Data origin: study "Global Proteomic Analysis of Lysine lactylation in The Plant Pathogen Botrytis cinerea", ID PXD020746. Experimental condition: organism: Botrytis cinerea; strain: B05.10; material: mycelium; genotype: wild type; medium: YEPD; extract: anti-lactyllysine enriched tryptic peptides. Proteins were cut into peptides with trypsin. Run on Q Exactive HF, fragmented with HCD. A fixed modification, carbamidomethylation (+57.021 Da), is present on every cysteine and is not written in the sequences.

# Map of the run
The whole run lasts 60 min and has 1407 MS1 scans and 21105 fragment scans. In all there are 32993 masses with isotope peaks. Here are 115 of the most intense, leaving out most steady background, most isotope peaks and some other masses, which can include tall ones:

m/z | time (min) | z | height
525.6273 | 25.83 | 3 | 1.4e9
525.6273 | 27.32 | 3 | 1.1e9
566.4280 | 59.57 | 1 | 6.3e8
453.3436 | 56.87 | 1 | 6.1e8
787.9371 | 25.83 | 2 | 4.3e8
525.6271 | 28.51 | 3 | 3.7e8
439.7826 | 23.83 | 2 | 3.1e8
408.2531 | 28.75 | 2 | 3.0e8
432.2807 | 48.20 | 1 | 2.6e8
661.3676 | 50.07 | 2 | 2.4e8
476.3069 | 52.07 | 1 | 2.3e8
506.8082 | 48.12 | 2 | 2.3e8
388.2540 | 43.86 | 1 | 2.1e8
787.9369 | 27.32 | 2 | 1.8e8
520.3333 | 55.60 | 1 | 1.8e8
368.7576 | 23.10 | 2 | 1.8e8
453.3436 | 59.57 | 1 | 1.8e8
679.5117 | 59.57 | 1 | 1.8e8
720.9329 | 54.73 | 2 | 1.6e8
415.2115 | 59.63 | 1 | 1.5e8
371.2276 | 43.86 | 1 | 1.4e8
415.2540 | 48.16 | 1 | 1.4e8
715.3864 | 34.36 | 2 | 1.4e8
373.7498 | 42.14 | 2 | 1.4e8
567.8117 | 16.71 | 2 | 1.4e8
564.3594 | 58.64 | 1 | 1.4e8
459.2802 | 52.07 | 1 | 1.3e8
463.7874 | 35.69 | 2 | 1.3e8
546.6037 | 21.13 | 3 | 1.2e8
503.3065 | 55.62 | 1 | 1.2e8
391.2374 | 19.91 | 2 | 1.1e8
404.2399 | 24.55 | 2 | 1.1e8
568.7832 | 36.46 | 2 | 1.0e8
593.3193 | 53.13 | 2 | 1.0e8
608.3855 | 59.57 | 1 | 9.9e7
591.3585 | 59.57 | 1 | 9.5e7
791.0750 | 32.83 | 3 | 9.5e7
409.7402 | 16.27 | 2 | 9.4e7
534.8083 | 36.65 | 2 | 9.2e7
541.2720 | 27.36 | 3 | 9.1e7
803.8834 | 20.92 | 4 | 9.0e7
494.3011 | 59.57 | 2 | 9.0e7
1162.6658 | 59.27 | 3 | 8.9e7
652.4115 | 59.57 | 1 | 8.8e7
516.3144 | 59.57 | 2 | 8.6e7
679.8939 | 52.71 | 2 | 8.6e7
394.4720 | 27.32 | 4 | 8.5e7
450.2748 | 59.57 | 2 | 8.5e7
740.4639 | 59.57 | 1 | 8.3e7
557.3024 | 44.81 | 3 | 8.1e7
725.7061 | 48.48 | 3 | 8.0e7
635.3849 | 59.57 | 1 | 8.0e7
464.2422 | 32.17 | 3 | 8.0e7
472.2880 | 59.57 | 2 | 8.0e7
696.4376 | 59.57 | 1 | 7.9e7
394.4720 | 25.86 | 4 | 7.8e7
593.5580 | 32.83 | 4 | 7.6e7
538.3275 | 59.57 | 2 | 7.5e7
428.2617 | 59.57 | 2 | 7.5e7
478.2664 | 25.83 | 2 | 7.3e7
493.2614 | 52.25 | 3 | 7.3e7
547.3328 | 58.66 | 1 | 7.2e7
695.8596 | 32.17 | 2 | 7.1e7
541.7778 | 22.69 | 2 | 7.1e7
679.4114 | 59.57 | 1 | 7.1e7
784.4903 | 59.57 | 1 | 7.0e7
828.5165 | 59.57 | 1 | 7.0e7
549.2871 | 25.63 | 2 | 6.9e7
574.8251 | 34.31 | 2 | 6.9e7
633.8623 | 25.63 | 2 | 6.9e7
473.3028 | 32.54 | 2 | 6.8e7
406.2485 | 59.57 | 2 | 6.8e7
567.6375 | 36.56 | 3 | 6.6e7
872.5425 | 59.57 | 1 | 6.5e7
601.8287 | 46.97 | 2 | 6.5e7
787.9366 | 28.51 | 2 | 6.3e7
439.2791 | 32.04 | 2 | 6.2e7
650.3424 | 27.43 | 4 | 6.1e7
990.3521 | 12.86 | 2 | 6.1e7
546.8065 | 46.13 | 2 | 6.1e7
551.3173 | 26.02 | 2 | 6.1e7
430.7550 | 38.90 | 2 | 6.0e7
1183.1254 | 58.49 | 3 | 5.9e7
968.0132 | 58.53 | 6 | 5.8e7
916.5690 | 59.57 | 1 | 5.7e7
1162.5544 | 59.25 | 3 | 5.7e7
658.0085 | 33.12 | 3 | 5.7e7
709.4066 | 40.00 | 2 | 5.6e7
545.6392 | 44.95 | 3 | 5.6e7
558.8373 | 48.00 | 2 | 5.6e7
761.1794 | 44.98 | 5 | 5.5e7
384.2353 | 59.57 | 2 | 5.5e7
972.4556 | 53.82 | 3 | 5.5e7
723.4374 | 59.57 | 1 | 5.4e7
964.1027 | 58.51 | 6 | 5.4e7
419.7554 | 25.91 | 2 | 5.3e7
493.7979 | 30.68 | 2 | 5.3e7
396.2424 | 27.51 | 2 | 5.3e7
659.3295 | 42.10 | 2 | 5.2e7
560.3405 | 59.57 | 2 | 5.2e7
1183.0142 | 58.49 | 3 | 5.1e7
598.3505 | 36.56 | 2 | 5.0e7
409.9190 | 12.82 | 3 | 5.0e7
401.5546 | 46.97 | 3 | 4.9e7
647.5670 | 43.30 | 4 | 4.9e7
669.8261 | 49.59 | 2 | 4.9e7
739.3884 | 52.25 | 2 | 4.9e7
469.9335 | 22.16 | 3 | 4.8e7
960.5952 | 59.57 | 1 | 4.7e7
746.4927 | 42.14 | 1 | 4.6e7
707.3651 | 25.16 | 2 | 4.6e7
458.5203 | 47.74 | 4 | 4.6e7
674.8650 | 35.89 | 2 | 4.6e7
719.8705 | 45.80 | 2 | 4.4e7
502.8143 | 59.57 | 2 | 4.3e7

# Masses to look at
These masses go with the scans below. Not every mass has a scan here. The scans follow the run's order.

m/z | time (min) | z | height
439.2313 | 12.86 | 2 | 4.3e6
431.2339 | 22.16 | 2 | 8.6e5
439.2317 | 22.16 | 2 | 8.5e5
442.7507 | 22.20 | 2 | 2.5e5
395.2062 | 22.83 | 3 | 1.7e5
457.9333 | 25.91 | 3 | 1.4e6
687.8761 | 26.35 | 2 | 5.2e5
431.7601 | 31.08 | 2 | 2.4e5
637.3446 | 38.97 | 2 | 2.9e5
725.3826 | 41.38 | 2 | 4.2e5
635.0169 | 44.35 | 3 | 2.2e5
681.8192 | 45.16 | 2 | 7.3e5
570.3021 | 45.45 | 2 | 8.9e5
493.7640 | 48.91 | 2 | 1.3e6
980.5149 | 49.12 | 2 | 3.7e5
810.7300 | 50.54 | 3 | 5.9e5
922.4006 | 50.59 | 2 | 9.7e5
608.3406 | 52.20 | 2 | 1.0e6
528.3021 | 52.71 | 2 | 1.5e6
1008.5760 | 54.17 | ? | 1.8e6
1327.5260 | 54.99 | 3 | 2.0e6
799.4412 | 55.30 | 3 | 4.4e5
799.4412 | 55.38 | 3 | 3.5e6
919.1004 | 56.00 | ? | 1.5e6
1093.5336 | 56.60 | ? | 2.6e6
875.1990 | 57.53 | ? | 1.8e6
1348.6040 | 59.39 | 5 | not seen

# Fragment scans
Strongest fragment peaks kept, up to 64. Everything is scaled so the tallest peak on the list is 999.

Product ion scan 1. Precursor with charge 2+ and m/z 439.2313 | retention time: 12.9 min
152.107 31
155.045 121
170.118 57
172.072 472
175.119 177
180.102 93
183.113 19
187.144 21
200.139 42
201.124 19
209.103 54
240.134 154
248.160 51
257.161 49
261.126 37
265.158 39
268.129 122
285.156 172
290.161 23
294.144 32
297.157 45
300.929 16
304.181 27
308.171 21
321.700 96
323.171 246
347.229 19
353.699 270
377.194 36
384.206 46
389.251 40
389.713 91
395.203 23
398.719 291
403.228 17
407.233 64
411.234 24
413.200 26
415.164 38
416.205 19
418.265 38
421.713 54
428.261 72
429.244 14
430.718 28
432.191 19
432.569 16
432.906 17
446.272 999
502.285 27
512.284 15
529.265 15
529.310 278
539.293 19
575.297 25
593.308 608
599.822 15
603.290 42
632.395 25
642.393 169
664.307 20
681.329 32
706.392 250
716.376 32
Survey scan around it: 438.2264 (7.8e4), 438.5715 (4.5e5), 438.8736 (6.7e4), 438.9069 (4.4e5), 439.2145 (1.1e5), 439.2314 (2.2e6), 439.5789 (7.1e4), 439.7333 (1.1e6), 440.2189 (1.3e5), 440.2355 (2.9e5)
Peptide candidates:
  GNLM(+15.99)GK(+86.04)R	0.90
Peak assignments: 155.05: b2-NH3; 172.07: b2; 175.12: y1; 257.16: a3; 261.13: internal LM(+15.99); 265.16: y4-CH4SO++; 268.13: b3-NH3; 285.16: b3; 297.16: y4++; 321.70: y5-CH4SO++; 353.70: y5++; 389.25: y2; 407.23: p-CH4SO++; 415.16: b4-NH3; 428.26: y3-H2O; 429.24: y3-NH3; 430.72: p-NH3++; 432.19: b4; 446.27: y3; 529.31: y4-CH4SO; 575.30: y4-H2O; 593.31: y4; 642.39: y5-CH4SO; 706.39: y5

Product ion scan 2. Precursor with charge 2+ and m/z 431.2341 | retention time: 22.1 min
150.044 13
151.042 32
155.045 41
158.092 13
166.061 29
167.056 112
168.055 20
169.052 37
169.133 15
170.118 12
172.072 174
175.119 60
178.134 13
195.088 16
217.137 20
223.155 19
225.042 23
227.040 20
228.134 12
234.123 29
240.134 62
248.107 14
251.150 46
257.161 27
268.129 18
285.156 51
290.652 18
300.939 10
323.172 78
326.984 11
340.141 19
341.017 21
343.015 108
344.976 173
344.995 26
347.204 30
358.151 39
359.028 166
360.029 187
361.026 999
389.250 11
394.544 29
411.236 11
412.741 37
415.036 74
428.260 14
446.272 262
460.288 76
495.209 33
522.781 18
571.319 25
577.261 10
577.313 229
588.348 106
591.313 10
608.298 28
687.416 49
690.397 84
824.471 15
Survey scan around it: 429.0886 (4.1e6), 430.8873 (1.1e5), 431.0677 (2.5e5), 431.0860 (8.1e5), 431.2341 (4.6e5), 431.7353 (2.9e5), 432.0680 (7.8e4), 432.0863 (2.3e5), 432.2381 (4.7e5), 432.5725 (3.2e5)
Compared with scan 1, this peptide measures about 15.99 Da lighter. Shared peaks include that scan's b2, b3, y1, y2 and y3. Moved by the same mass: that scan's y4 to 577.31, y5 to 690.40.
Peptide candidates:
  GNLMGK(+86.04)R	0.90
Peak assignments: 155.05: b2-NH3; 158.09: y1-NH3; 172.07: b2; 175.12: y1; 257.16: a3; 268.13: b3-NH3; 285.16: b3; 389.25: y2; 428.26: y3-H2O; 446.27: y3; 577.31: y4; 690.40: y5

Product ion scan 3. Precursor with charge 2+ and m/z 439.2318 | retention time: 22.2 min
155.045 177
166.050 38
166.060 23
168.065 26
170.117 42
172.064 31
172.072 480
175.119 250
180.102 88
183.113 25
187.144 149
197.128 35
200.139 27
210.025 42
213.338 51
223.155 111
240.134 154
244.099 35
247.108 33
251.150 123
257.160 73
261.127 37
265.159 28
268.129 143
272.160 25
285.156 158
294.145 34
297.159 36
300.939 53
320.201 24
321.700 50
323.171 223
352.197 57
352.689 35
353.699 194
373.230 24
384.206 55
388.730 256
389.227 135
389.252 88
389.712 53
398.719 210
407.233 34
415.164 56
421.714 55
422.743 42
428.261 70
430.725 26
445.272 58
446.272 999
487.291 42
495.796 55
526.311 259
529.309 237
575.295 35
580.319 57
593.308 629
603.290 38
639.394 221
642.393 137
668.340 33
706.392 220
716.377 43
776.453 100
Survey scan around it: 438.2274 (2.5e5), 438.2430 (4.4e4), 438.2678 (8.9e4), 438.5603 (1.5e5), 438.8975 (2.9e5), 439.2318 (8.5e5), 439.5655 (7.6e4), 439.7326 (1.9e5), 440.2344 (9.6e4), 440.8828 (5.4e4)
Same precursor as scan 1, but 9 min later. The peaks in common include scan 1's b3, y1, y2, y3, y4, y4++, y5 and y5++.
Peptide candidates:
  GNLM(+15.99)GK(+86.04)R	0.90
Peak assignments: 155.05: b2-NH3; 172.07: b2; 175.12: y1; 257.16: a3; 261.13: internal LM(+15.99); 265.16: y4-CH4SO++; 268.13: b3-NH3; 272.16: internal GK(+86.04); 285.16: b3; 297.16: y4++; 321.70: y5-CH4SO++; 353.70: y5++; 389.25: y2; 407.23: p-CH4SO++; 415.16: b4-NH3; 428.26: y3-H2O; 446.27: y3; 529.31: y4-CH4SO; 575.30: y4-H2O; 593.31: y4; 642.39: y5-CH4SO; 706.39: y5

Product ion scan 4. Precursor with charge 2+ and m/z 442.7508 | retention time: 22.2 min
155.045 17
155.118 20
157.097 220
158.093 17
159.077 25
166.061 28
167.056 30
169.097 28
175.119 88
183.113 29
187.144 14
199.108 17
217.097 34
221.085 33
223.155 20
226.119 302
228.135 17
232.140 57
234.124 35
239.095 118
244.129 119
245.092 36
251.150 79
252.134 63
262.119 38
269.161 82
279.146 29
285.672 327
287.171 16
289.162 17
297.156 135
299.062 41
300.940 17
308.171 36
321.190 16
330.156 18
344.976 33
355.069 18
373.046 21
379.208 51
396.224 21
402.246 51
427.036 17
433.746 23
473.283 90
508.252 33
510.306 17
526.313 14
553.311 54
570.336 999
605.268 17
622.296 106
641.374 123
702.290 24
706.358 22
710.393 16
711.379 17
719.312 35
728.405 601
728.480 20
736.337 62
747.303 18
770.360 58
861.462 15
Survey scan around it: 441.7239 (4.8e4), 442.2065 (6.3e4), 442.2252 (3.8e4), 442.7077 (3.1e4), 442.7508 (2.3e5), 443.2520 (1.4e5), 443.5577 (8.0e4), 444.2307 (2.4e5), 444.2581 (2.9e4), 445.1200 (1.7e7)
Peptide candidates:
  GVSAPALNR	0.98
Peak assignments: 157.10: b2; 158.09: y1-NH3; 159.08: internal SA; 169.10: internal AP; 175.12: y1; 226.12: b3-H2O; 228.14: internal LN; 244.13: b3; 285.67: y5++; 289.16: y2; 297.16: b4-H2O; 321.19: y6++; 396.22: internal PALN; 402.25: y3; 433.75: p-H2O++; 473.28: y4; 553.31: y5-NH3; 570.34: y5; 641.37: y6; 711.38: y7-NH3; 728.41: y7

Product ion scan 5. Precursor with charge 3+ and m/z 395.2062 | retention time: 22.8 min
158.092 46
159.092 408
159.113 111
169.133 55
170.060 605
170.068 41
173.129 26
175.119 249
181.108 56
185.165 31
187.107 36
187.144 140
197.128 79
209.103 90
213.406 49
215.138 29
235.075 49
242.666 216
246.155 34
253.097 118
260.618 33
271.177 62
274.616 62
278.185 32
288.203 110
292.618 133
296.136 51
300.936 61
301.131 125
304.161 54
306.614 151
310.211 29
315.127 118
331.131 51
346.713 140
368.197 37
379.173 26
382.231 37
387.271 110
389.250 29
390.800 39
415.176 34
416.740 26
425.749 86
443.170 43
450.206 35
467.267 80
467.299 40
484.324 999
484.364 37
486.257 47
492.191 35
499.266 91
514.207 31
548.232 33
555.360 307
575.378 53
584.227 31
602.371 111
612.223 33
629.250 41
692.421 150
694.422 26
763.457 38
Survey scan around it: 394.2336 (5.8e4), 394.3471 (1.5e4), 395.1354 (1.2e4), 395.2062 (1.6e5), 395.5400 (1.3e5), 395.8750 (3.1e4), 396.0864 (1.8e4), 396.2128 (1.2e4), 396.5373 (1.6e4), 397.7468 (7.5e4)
Peptide candidates:
  WM(+15.99)SAHAPVLR	0.99
Peak assignments: 158.09: y1-NH3; 159.09: imm. W; 169.13: internal PV-CO; 175.12: y1; 181.11: internal AH-CO; 197.13: internal PV; 209.10: internal AH; 235.08: internal M(+15.99)S; 242.67: y4++; 271.18: y2-NH3; 278.19: y5++; 288.20: y2; 296.14: internal SAH; 310.21: internal PVL; 315.13: b5++; 346.71: y6++; 382.23: y7++; 387.27: y3; 416.74: y8-H2O++; 425.75: y8++; 443.17: internal M(+15.99)SAH; 467.27: y9-CH4SO++; 467.30: y4-NH3; 484.32: y4; 492.19: b4; 499.27: y9++; 555.36: y5; 629.25: b5; 692.42: y6; 763.46: y7

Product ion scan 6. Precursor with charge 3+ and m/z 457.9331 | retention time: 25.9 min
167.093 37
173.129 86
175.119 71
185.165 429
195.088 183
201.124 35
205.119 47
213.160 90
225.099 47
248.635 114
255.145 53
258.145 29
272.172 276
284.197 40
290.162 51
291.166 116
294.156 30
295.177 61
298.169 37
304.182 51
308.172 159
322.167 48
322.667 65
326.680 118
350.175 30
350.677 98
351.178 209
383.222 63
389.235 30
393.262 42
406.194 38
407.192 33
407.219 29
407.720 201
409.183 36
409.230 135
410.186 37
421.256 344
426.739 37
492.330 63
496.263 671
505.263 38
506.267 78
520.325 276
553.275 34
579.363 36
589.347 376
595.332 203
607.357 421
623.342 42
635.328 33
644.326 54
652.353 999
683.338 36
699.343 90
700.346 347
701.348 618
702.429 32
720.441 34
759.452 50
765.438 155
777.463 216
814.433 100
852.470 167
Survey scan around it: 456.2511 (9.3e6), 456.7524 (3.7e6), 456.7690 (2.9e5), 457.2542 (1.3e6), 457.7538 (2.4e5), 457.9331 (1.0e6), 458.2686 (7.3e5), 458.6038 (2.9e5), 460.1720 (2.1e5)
Peptide candidates:
  HGLLVSLGVSHPR	0.99
Peak assignments: 167.09: a2; 173.13: internal SL-CO; 175.12: y1; 185.17: internal LV-CO; 195.09: b2; 201.12: internal SL; 205.12: y3++; 213.16: internal LV; 225.10: internal SH; 248.64: y4++; 255.15: y2-NH3; 258.15: internal SLG; 272.17: y2; 284.20: internal GLL; 290.16: b3-H2O; 295.18: b6-H2O++; 298.17: y5++; 304.18: b6++; 308.17: b3; 326.68: y6++; 383.22: y7++; 389.24: b8++; 393.26: a4; 409.23: y3; 421.26: b4; 426.74: y8++; 492.33: a5; 496.26: y4; 520.33: b5; 579.36: a6; 595.33: y5; 607.36: b6; 635.33: y6-NH3; 652.35: y6; 702.43: b7-H2O; 720.44: b7; 759.45: b8-H2O; 765.44: y7; 777.46: b8; 852.47: y8

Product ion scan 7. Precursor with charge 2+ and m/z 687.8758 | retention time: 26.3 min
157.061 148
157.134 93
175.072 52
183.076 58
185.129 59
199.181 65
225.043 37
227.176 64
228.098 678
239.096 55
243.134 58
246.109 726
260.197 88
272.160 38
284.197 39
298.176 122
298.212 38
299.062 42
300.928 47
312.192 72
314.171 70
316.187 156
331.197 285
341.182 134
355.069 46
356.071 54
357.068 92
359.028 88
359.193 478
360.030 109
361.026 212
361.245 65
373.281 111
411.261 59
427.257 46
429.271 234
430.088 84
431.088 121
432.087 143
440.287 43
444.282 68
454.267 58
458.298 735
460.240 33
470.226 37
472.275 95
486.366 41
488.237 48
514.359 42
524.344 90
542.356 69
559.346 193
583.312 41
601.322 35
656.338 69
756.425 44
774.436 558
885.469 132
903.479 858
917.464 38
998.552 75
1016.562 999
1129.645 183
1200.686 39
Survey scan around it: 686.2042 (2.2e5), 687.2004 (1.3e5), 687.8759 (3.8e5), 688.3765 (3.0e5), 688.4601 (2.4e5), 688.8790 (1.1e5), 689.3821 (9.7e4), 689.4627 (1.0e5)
Peptide candidates:
  SSAILESQTPK(+86.04)K	0.85
  SSAILESQTPKK(+86.04)	0.05
Peak assignments (top candidate): 157.06: b2-H2O; 157.13: internal AI-CO; 175.07: b2; 185.13: internal AI; 199.18: internal IL-CO; 227.18: internal IL; 228.10: b3-H2O; 243.13: internal LE; 246.11: b3; 272.16: internal SAI; 284.20: internal PK(+86.04)-CO; 298.21: internal AIL; 312.19: internal PK(+86.04); 331.20: a4; 341.18: b4-H2O; 359.19: b4; 361.25: y2; 427.26: internal AILE; 440.29: y3-H2O; 444.28: a5; 454.27: b5-H2O; 458.30: y3; 472.28: b5; 559.35: y4; 583.31: b6-H2O; 601.32: b6; 756.43: y6-H2O; 774.44: y6; 885.47: y7-H2O; 903.48: y7; 917.46: b9; 998.55: y8-H2O; 1016.56: y8; 1129.65: y9; 1200.69: y10

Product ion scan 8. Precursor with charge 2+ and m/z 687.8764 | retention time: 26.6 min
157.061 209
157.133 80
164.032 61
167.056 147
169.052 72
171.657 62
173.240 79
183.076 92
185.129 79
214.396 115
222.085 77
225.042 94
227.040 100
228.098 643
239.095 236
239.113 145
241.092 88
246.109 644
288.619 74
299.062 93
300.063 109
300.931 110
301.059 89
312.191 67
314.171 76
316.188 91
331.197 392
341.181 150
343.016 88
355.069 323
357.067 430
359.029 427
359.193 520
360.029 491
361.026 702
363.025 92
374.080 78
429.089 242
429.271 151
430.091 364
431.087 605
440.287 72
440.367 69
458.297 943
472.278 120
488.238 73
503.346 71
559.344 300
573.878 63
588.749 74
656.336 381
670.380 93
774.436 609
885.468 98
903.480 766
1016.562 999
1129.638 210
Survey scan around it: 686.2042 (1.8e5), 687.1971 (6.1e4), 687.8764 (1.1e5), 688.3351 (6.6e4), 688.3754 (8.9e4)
The same precursor as scan 7 and at about the same time. The peaks in common include scan 7's b4, b5, y3, y4, y6, y7, y8 and y9.
Peptide candidates:
  SSAILESQTPK(+86.04)K	0.85
  something else	0.15
Peak assignments: 157.06: b2-H2O; 157.13: internal AI-CO; 185.13: internal AI; 228.10: b3-H2O; 246.11: b3; 312.19: internal PK(+86.04); 331.20: a4; 341.18: b4-H2O; 359.19: b4; 440.29: y3-H2O; 458.30: y3; 472.28: b5; 559.34: y4; 670.38: y5-NH3; 774.44: y6; 885.47: y7-H2O; 903.48: y7; 1016.56: y8; 1129.64: y9

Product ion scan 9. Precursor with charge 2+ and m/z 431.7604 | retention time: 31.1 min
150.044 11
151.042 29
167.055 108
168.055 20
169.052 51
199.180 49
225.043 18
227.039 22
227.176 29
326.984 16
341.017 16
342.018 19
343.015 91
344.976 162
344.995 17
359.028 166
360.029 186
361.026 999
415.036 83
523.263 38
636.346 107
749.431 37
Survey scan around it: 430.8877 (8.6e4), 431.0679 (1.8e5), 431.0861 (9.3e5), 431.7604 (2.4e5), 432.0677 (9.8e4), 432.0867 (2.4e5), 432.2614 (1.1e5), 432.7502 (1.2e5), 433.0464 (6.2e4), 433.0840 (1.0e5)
Peptide candidates: no peptide assigned

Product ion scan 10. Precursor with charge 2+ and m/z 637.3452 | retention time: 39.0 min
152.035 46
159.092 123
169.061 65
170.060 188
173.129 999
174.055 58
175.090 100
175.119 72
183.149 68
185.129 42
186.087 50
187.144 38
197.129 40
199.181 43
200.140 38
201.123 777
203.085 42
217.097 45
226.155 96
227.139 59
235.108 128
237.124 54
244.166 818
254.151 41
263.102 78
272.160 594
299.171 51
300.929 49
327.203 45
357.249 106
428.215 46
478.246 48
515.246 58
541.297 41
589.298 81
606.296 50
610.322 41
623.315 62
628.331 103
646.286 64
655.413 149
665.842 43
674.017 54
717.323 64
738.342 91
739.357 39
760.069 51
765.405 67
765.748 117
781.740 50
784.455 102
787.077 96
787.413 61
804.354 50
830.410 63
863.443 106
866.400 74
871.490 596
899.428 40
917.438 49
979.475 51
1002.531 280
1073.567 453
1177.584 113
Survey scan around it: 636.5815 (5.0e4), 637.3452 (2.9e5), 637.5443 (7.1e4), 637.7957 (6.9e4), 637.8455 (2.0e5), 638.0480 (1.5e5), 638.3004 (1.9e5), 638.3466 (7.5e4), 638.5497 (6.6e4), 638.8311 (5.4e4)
Peptide candidates:
  SLAMSEGQIIPK	0.99
Peak assignments: 173.13: a2; 175.09: internal AM-CO; 185.13: internal LA; 186.09: internal GQ; 201.12: b2; 203.09: internal AM; 226.16: y2-H2O; 227.14: y2-NH3; 244.17: y2; 254.15: b3-H2O; 272.16: b3; 299.17: internal GQI; 357.25: y3; 428.22: internal EGQI; 655.41: y6; 784.46: y7; 804.35: b8; 871.49: y8; 899.43: b9-H2O; 917.44: b9; 1002.53: y9; 1073.57: y10

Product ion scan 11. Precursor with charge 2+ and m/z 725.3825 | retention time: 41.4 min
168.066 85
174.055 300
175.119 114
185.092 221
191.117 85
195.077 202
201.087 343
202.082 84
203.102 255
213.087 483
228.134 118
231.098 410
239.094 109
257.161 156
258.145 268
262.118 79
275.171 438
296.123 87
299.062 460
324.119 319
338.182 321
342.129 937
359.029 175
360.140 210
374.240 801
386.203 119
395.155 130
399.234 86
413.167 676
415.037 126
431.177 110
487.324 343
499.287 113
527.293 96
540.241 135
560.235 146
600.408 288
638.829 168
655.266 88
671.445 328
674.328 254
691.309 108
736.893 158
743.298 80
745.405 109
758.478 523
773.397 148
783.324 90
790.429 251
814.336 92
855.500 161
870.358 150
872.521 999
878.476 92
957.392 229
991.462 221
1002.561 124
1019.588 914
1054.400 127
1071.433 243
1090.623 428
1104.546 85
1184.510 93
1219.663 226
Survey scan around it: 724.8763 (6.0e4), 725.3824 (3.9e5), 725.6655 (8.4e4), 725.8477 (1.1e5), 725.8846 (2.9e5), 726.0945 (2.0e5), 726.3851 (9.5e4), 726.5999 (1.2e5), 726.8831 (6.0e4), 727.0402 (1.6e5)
Peptide candidates:
  ETEAFNSALIVQK	0.99
Peak assignments: 201.09: internal EA; 202.08: internal NS; 203.10: a2; 213.09: b2-H2O; 228.13: internal VQ; 231.10: b2; 257.16: y2-H2O; 258.15: y2-NH3; 262.12: internal FN; 275.17: y2; 342.13: b3-H2O; 360.14: b3; 374.24: y3; 386.20: internal NSAL; 413.17: b4-H2O; 431.18: b4; 487.32: y4; 560.24: b5-H2O; 600.41: y5; 671.45: y6; 758.48: y7; 855.50: y8-NH3; 872.52: y8; 1002.56: y9-NH3; 1019.59: y9; 1090.62: y10; 1219.66: y11

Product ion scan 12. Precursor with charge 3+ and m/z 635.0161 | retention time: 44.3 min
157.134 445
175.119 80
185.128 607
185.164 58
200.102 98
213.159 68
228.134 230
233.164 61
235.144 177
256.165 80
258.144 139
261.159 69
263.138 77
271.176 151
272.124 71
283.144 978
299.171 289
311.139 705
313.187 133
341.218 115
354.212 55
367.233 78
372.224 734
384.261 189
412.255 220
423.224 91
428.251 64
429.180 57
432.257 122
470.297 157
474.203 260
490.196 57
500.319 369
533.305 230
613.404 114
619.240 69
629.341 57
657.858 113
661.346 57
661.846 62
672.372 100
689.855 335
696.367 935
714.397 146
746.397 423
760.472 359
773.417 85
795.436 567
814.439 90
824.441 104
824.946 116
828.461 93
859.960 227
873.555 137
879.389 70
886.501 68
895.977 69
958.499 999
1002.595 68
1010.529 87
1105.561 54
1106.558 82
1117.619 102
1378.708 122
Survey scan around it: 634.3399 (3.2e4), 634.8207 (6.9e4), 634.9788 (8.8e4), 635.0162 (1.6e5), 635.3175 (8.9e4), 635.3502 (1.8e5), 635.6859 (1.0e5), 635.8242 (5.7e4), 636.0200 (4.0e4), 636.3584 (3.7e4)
Peptide candidates:
  IAAGVLGGM(+15.99)DEIFIKPGAK	0.99
Peak assignments: 157.13: a2; 185.13: b2; 200.10: internal AAG; 228.13: internal AGV; 256.17: b3; 258.14: y3-NH3; 299.17: internal AAGV; 313.19: b4; 341.22: internal AGVL; 354.21: y4-H2O; 372.22: y4; 384.26: a5; 412.26: b5; 500.32: y5; 613.40: y6; 629.34: p-NH3+++; 657.86: y13-CH4SO++; 661.35: y12++; 661.85: y12++ isotope; 689.86: y13++; 714.40: y14-CH4SO++; 746.40: y14++; 760.47: y7; 824.44: y16++; 824.95: y16++ isotope; 859.96: y17++; 873.56: y8; 1002.60: y9; 1117.62: y10; 1378.71: y13

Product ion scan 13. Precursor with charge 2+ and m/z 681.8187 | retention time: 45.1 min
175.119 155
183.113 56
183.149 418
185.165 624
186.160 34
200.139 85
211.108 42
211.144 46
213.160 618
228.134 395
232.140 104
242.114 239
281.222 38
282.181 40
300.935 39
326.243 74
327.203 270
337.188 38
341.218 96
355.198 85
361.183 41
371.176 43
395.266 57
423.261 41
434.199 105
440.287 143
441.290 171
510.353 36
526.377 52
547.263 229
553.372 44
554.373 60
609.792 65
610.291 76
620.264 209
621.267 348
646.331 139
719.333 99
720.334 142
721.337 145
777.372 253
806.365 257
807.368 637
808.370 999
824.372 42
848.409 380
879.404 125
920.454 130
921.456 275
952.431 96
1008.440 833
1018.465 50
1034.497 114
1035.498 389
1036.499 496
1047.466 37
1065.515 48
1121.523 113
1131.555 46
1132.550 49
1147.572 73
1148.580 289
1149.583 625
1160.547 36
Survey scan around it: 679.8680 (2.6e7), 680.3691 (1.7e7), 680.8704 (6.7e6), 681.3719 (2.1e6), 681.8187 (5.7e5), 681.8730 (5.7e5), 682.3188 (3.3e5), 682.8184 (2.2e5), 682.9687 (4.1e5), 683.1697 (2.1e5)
Peptide candidates:
  SGPICAMVWEGR	0.99
Peak assignments: 175.12: y1; 232.14: y2; 242.11: b3; 327.20: a4; 337.19: b4-H2O; 355.20: b4; 361.18: y3; 371.18: internal PIC; 547.26: y4; 609.79: y10++; 610.29: y10++ isotope; 646.33: y5; 777.37: y6; 848.41: y7; 1008.44: y8; 1121.52: y9

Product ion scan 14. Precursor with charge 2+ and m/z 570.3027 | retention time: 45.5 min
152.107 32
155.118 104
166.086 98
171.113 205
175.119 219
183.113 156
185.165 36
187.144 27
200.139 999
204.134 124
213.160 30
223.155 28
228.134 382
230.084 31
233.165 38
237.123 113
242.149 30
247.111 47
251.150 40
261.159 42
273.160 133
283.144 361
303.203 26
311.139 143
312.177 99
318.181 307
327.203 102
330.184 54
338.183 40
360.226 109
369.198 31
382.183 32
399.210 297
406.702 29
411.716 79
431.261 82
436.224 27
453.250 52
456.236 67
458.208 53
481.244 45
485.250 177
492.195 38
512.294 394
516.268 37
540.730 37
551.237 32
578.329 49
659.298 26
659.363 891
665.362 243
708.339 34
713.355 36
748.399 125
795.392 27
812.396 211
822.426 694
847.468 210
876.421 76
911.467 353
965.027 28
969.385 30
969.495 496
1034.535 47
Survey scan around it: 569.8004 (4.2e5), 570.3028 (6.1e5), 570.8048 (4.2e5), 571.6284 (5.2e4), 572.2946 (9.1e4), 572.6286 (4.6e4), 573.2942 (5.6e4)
Peptide candidates:
  GIFYFLSHR	0.99
Peak assignments: 171.11: b2; 175.12: y1; 233.17: internal IF-CO; 261.16: internal IF; 283.14: internal FY-CO; 311.14: internal FY; 312.18: y2; 318.18: b3; 330.18: y5++; 338.18: internal LSH; 382.18: y3-NH3; 399.21: y3; 411.72: y6++; 453.25: a4; 458.21: internal FYF; 481.24: b4; 485.25: y7++; 512.29: y4; 659.36: y5; 822.43: y6; 969.50: y7
Apparently also in the isolation window: NIVM(+15.99)SFAGVGK (2+, m/z 569.80): 204.13: y2; 228.13: b2; 303.20: y3; 327.20: b3; 360.23: y4; 431.26: y5; 578.33: y6; 665.36: y7; 708.34: b6; 812.40: y8; 911.47: y9

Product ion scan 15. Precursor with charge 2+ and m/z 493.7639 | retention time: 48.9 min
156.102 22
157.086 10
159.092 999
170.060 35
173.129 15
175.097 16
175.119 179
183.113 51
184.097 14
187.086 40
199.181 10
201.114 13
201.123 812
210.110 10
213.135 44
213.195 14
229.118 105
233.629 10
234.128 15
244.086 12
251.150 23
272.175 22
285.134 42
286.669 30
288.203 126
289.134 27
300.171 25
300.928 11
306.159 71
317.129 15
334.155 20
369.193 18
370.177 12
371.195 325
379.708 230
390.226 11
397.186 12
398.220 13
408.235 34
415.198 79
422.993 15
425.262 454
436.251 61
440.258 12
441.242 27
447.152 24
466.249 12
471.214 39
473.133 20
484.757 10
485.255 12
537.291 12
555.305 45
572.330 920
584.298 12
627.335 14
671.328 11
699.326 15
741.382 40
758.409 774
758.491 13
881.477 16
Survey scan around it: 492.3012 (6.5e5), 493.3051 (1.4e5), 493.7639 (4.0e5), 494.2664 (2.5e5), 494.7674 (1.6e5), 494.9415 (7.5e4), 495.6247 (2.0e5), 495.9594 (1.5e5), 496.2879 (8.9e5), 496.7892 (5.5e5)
Peptide candidates:
  DLWFHLR	0.99
Peak assignments: 159.09: imm. W; 175.12: y1; 201.12: a2; 229.12: b2; 251.15: internal HL; 272.18: internal LW-CO; 285.13: internal FH; 286.67: y4++; 288.20: y2; 300.17: internal LW; 306.16: internal WF-CO; 334.16: internal WF; 371.20: y5-NH3++; 379.71: y5++; 397.19: b3-H2O; 398.22: internal FHL; 408.24: y3-NH3; 415.20: b3; 425.26: y3; 436.25: y6++; 471.21: internal WFH; 484.76: p-H2O++; 485.26: p-NH3++; 555.31: y4-NH3; 572.33: y4; 584.30: internal LWFH; 671.33: a5; 699.33: b5; 741.38: y5-NH3; 758.41: y5

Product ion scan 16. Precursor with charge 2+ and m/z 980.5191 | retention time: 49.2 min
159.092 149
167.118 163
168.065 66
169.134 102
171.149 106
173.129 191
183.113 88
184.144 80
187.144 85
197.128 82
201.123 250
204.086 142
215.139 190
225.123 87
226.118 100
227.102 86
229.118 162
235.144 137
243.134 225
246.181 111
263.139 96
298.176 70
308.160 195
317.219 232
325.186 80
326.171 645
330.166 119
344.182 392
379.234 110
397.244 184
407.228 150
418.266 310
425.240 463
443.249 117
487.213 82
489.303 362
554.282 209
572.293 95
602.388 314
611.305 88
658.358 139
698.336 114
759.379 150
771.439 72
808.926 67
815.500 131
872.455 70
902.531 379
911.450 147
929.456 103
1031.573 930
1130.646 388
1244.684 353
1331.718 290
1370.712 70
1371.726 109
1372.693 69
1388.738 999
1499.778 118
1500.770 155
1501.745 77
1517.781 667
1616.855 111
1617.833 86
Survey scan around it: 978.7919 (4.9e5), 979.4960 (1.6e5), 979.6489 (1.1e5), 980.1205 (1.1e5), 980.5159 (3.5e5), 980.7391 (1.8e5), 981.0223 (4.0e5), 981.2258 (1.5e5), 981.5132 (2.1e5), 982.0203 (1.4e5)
Peptide candidates:
  ELTVEGSNVESNVLATAVK	0.99
Peak assignments: 173.13: internal TV-CO; 183.11: internal TV-H2O; 201.12: internal TV; 215.14: a2; 225.12: b2-H2O; 229.12: internal VE; 243.13: b2; 246.18: y2; 317.22: y3; 326.17: b3-H2O; 330.17: internal TVE; 344.18: b3; 418.27: y4; 425.24: b4-H2O; 443.25: b4; 489.30: y5; 554.28: b5-H2O; 572.29: b5; 602.39: y6; 611.31: b6-H2O; 698.34: b7-H2O; 808.93: y16++; 815.50: y8; 902.53: y9; 911.45: b9-H2O; 929.46: b9; 1031.57: y10; 1130.65: y11; 1244.68: y12; 1331.72: y13; 1388.74: y14; 1499.78: y15-H2O; 1500.77: y15-H2O isotope; 1517.78: y15; 1616.86: y16

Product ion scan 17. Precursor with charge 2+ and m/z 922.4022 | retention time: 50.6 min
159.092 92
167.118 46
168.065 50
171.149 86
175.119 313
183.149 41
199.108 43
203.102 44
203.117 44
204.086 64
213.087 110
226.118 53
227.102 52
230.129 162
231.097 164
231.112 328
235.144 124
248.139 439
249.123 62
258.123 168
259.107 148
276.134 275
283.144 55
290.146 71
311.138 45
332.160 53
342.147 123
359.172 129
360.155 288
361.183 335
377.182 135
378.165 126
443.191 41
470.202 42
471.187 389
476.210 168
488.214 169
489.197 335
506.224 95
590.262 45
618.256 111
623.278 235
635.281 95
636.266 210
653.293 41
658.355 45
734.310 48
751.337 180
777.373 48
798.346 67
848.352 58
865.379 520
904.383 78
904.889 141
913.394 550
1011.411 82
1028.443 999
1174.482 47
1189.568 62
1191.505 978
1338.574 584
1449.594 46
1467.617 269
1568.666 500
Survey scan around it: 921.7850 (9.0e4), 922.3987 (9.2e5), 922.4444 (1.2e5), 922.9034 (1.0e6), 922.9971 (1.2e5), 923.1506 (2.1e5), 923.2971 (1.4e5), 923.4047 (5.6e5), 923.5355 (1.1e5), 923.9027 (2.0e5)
Peptide candidates:
  QFTEFYYNQFDADR	0.99
Peak assignments: 175.12: y1; 203.10: internal TE-CO; 213.09: internal TE-H2O; 231.10: internal TE; 231.11: internal FT-H2O; 248.14: a2; 249.12: internal FT; 258.12: b2-H2O; 259.11: b2-NH3; 276.13: b2; 283.14: internal FY-CO; 290.15: y2; 311.14: internal FY; 359.17: b3-H2O; 360.16: b3-NH3; 361.18: y3; 377.18: b3; 378.17: internal FTE; 476.21: y4; 488.21: b4-H2O; 489.20: b4-NH3; 506.22: b4; 623.28: y5; 635.28: b5-H2O; 636.27: b5-NH3; 653.29: b5; 734.31: y11++; 751.34: y6; 798.35: b6-H2O; 848.35: y7-NH3; 865.38: y7; 913.39: p-H2O++; 1011.41: y8-NH3; 1028.44: y8; 1174.48: y9-NH3; 1191.51: y9; 1338.57: y10; 1449.59: y11-H2O; 1467.62: y11; 1568.67: y12

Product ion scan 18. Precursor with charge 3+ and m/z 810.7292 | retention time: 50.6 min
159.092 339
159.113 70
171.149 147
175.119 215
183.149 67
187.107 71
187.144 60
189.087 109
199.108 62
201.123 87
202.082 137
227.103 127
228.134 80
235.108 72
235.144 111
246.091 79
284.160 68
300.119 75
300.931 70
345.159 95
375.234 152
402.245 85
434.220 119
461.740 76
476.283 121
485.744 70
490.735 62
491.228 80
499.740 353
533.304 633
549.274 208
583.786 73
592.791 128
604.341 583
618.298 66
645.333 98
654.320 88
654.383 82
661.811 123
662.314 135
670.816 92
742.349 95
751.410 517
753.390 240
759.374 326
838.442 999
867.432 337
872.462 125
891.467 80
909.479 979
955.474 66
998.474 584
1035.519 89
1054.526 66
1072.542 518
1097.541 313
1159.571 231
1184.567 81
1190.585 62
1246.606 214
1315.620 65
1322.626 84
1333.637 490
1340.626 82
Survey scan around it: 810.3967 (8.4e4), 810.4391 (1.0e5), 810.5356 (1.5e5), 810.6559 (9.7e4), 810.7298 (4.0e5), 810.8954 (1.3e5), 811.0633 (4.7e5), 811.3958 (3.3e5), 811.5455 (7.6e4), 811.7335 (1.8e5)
Peptide candidates:
  TSNHTLVNMVSSSYASFAGTSIR	0.99
Peak assignments: 159.11: internal VS-CO; 175.12: y1; 187.11: internal VS; 189.09: b2; 201.12: internal SI; 202.08: internal SN; 235.11: internal YA; 246.09: internal NM; 345.16: internal VNM; 375.23: y3; 434.22: b8++; 476.28: y4; 490.74: b9-H2O++; 491.23: b9-NH3++; 499.74: b9++; 533.30: y5; 549.27: b10++; 583.79: b11-H2O++; 592.79: b11++; 604.34: y6; 654.32: b6; 670.82: b13-H2O++; 751.41: y7; 753.39: b7; 838.44: y8; 867.43: b8; 891.47: y9-H2O; 909.48: y9; 998.47: b9; 1054.53: y10-H2O; 1072.54: y10; 1097.54: b10; 1159.57: y11; 1184.57: b11; 1246.61: y12; 1315.62: y13-H2O; 1333.64: y13; 1340.63: b13-H2O

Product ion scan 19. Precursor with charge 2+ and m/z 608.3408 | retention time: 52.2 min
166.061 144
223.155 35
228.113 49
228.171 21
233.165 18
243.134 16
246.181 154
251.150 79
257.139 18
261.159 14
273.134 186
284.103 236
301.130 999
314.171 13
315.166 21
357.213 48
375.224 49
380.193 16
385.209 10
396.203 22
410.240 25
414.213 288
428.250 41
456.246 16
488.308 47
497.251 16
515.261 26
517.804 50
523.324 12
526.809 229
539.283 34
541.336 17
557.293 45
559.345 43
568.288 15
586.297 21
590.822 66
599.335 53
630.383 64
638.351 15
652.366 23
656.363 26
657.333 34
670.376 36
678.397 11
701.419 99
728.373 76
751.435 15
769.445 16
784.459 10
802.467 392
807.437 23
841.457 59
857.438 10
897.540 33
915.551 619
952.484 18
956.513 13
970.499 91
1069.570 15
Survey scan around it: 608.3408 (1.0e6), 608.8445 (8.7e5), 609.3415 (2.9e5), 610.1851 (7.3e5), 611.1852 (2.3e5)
Peptide candidates:
  YHLTAAALEVK	0.99
Peak assignments: 223.16: internal HL-CO; 228.17: y2-H2O; 243.13: internal LE; 246.18: y2; 251.15: internal HL; 273.13: a2; 301.13: b2; 314.17: internal ALE; 315.17: internal TAAA; 357.21: y3-H2O; 375.22: y3; 385.21: internal AALE; 396.20: b3-H2O; 414.21: b3; 488.31: y4; 497.25: b4-H2O; 515.26: b4; 517.80: y10-H2O++; 526.81: y10++; 541.34: y5-H2O; 559.35: y5; 568.29: b5-H2O; 586.30: b5; 599.34: p-H2O++; 630.38: y6; 657.33: b6; 701.42: y7; 728.37: b7; 784.46: y8-H2O; 802.47: y8; 841.46: b8; 897.54: y9-H2O; 915.55: y9; 952.48: b9-H2O; 970.50: b9; 1069.57: b10

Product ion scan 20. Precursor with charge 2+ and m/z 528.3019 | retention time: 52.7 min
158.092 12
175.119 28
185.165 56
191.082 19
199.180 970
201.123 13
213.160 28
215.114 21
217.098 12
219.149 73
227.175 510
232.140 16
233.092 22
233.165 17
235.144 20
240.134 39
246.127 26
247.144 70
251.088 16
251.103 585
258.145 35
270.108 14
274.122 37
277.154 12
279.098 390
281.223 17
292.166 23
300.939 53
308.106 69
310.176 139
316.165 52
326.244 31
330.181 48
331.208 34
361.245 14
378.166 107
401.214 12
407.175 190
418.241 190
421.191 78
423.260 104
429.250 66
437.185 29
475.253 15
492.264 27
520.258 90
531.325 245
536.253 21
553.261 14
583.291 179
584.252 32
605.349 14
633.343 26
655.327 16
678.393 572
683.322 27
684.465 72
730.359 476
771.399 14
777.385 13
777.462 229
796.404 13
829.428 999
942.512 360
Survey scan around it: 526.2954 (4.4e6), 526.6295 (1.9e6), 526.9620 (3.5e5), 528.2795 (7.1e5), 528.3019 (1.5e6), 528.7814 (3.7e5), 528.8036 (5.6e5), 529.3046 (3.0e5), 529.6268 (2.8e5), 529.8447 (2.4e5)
Peptide candidates:
  ILVFCLYK	0.99
Peak assignments: 185.17: internal LV-CO; 199.18: a2; 213.16: internal LV; 219.15: internal VF-CO; 227.18: b2; 246.13: internal CL-CO; 247.14: internal VF; 274.12: internal CL; 277.15: internal LY; 292.17: y2-H2O; 308.11: internal FC; 310.18: y2; 326.24: b3; 407.18: internal VFC; 421.19: internal FCL; 423.26: y3; 437.19: internal CLY; 520.26: internal LVFC; 583.29: y4; 584.25: internal FCLY; 605.35: a5; 633.34: b5; 730.36: y5; 829.43: y6; 942.51: y7
Apparently also in the isolation window: DYVFLSVGR (2+, m/z 528.28): 175.12: y1; 232.14: y2; 279.10: b2; 331.21: y3; 378.17: b3; 418.24: y4; 531.33: y5; 678.39: y6; 777.46: y7

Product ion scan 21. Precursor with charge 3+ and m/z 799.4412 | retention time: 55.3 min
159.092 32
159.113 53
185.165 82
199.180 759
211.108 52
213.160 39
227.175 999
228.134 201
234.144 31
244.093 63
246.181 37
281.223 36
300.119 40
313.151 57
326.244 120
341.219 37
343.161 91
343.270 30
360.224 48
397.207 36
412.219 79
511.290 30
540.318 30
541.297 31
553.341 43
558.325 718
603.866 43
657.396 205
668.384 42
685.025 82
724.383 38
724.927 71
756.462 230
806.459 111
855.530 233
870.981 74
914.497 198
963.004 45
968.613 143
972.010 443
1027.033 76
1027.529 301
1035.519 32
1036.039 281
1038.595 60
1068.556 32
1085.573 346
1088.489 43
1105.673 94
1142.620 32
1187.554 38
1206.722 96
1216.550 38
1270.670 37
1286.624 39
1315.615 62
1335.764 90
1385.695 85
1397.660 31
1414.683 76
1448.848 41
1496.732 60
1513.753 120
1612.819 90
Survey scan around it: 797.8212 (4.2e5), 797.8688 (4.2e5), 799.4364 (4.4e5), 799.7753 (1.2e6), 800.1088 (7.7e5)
Peptide candidates:
  LLVQDSEYLETHLVVVPTNVK	0.99
Peak assignments: 185.17: internal LV-CO; 199.18: a2; 213.16: internal LV; 227.18: b2; 228.13: internal VQ; 244.09: internal QD; 246.18: y2; 313.15: internal PTN; 326.24: b3; 341.22: internal LVQ; 343.16: internal VQD; 360.22: y3; 412.22: internal VPTN; 540.32: y5-H2O; 541.30: y5-NH3; 553.34: y10++; 558.33: y5; 603.87: y11++; 657.40: y6; 668.38: y12++; 724.93: y13++; 756.46: y7; 806.46: y14++; 855.53: y8; 870.98: y15++; 914.50: y16++; 963.00: y17-H2O++; 968.61: y9; 972.01: y17++; 1027.03: y18-H2O++; 1027.53: y18-NH3++; 1036.04: y18++; 1085.57: y19++; 1105.67: y10; 1206.72: y11; 1335.76: y12; 1448.85: y13

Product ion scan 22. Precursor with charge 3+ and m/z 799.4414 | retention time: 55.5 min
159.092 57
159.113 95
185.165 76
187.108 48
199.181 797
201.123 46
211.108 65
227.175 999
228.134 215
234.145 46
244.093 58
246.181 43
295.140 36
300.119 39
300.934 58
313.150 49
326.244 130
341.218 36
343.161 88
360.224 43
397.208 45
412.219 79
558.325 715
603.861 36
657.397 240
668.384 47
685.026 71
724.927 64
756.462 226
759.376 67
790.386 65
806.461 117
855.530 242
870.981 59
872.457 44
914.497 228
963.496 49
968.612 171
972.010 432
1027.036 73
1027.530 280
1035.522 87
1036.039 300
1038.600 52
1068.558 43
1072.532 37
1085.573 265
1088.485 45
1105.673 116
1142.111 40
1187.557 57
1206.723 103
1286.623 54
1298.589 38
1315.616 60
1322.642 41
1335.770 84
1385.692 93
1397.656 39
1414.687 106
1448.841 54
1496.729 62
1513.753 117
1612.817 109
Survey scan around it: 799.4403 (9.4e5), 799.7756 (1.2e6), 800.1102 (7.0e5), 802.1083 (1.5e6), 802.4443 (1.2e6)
The same precursor as scan 21 and at about the same time. The peaks in common include that scan's y13, y13++, y14++, y15++, y16++, y17++, y18++ and y19++.
Peptide candidates:
  LLVQDSEYLETHLVVVPTNVK	0.99
Peak assignments: 199.18: a2; 227.18: b2; 228.13: internal VQ; 244.09: internal QD; 246.18: y2; 295.14: internal PTN-H2O; 313.15: internal PTN; 326.24: b3; 341.22: internal LVQ; 343.16: internal VQD; 360.22: y3; 412.22: internal VPTN; 558.33: y5; 603.86: y11++; 657.40: y6; 668.38: y12++; 724.93: y13++; 756.46: y7; 806.46: y14++; 855.53: y8; 870.98: y15++; 914.50: y16++; 963.50: y17-NH3++; 968.61: y9; 972.01: y17++; 1027.04: y18-H2O++; 1027.53: y18-NH3++; 1036.04: y18++; 1085.57: y19++; 1105.67: y10; 1142.11: y20++; 1206.72: y11; 1335.77: y12; 1448.84: y13

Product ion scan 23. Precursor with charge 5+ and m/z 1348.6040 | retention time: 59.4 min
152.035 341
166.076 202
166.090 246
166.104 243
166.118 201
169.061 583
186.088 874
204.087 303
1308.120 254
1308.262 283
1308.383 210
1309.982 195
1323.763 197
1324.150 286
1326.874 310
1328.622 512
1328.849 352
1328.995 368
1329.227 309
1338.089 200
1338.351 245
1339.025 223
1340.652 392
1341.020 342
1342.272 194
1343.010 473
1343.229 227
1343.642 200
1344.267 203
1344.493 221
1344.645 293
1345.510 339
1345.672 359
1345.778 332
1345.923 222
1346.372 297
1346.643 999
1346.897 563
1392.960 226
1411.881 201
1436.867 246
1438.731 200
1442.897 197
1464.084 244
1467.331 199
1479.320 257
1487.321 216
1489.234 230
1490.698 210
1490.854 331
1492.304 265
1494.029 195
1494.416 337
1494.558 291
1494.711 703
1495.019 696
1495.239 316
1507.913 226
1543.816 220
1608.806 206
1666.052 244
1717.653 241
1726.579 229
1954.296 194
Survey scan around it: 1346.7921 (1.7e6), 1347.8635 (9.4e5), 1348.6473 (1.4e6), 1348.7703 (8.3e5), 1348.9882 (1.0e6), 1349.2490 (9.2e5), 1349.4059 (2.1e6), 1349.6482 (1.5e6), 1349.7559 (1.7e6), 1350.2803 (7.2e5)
Peptide candidates: unidentified

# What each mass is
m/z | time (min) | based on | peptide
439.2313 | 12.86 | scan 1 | GNLM(+15.99)GK(+86.04)R
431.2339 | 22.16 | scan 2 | GNLMGK(+86.04)R
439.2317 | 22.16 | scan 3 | GNLM(+15.99)GK(+86.04)R
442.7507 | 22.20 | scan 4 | GVSAPALNR
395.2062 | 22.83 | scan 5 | WM(+15.99)SAHAPVLR
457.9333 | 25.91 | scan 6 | HGLLVSLGVSHPR
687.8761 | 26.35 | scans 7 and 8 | SSAILESQTPK(+86.04)K
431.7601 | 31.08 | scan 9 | unknown
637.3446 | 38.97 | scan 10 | SLAMSEGQIIPK
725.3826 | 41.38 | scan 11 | ETEAFNSALIVQK
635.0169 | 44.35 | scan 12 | IAAGVLGGM(+15.99)DEIFIKPGAK
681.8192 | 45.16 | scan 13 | SGPICAMVWEGR
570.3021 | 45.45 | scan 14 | GIFYFLSHR
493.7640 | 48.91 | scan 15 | DLWFHLR
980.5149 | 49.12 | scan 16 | ELTVEGSNVESNVLATAVK
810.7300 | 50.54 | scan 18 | TSNHTLVNMVSSSYASFAGTSIR
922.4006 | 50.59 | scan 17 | QFTEFYYNQFDADR
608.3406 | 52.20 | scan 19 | YHLTAAALEVK
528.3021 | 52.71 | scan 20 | ILVFCLYK
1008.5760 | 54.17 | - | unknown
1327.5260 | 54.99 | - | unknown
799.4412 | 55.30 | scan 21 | LLVQDSEYLETHLVVVPTNVK
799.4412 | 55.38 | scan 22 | LLVQDSEYLETHLVVVPTNVK
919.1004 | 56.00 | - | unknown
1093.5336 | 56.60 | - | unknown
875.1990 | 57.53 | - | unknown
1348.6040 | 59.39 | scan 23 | unknown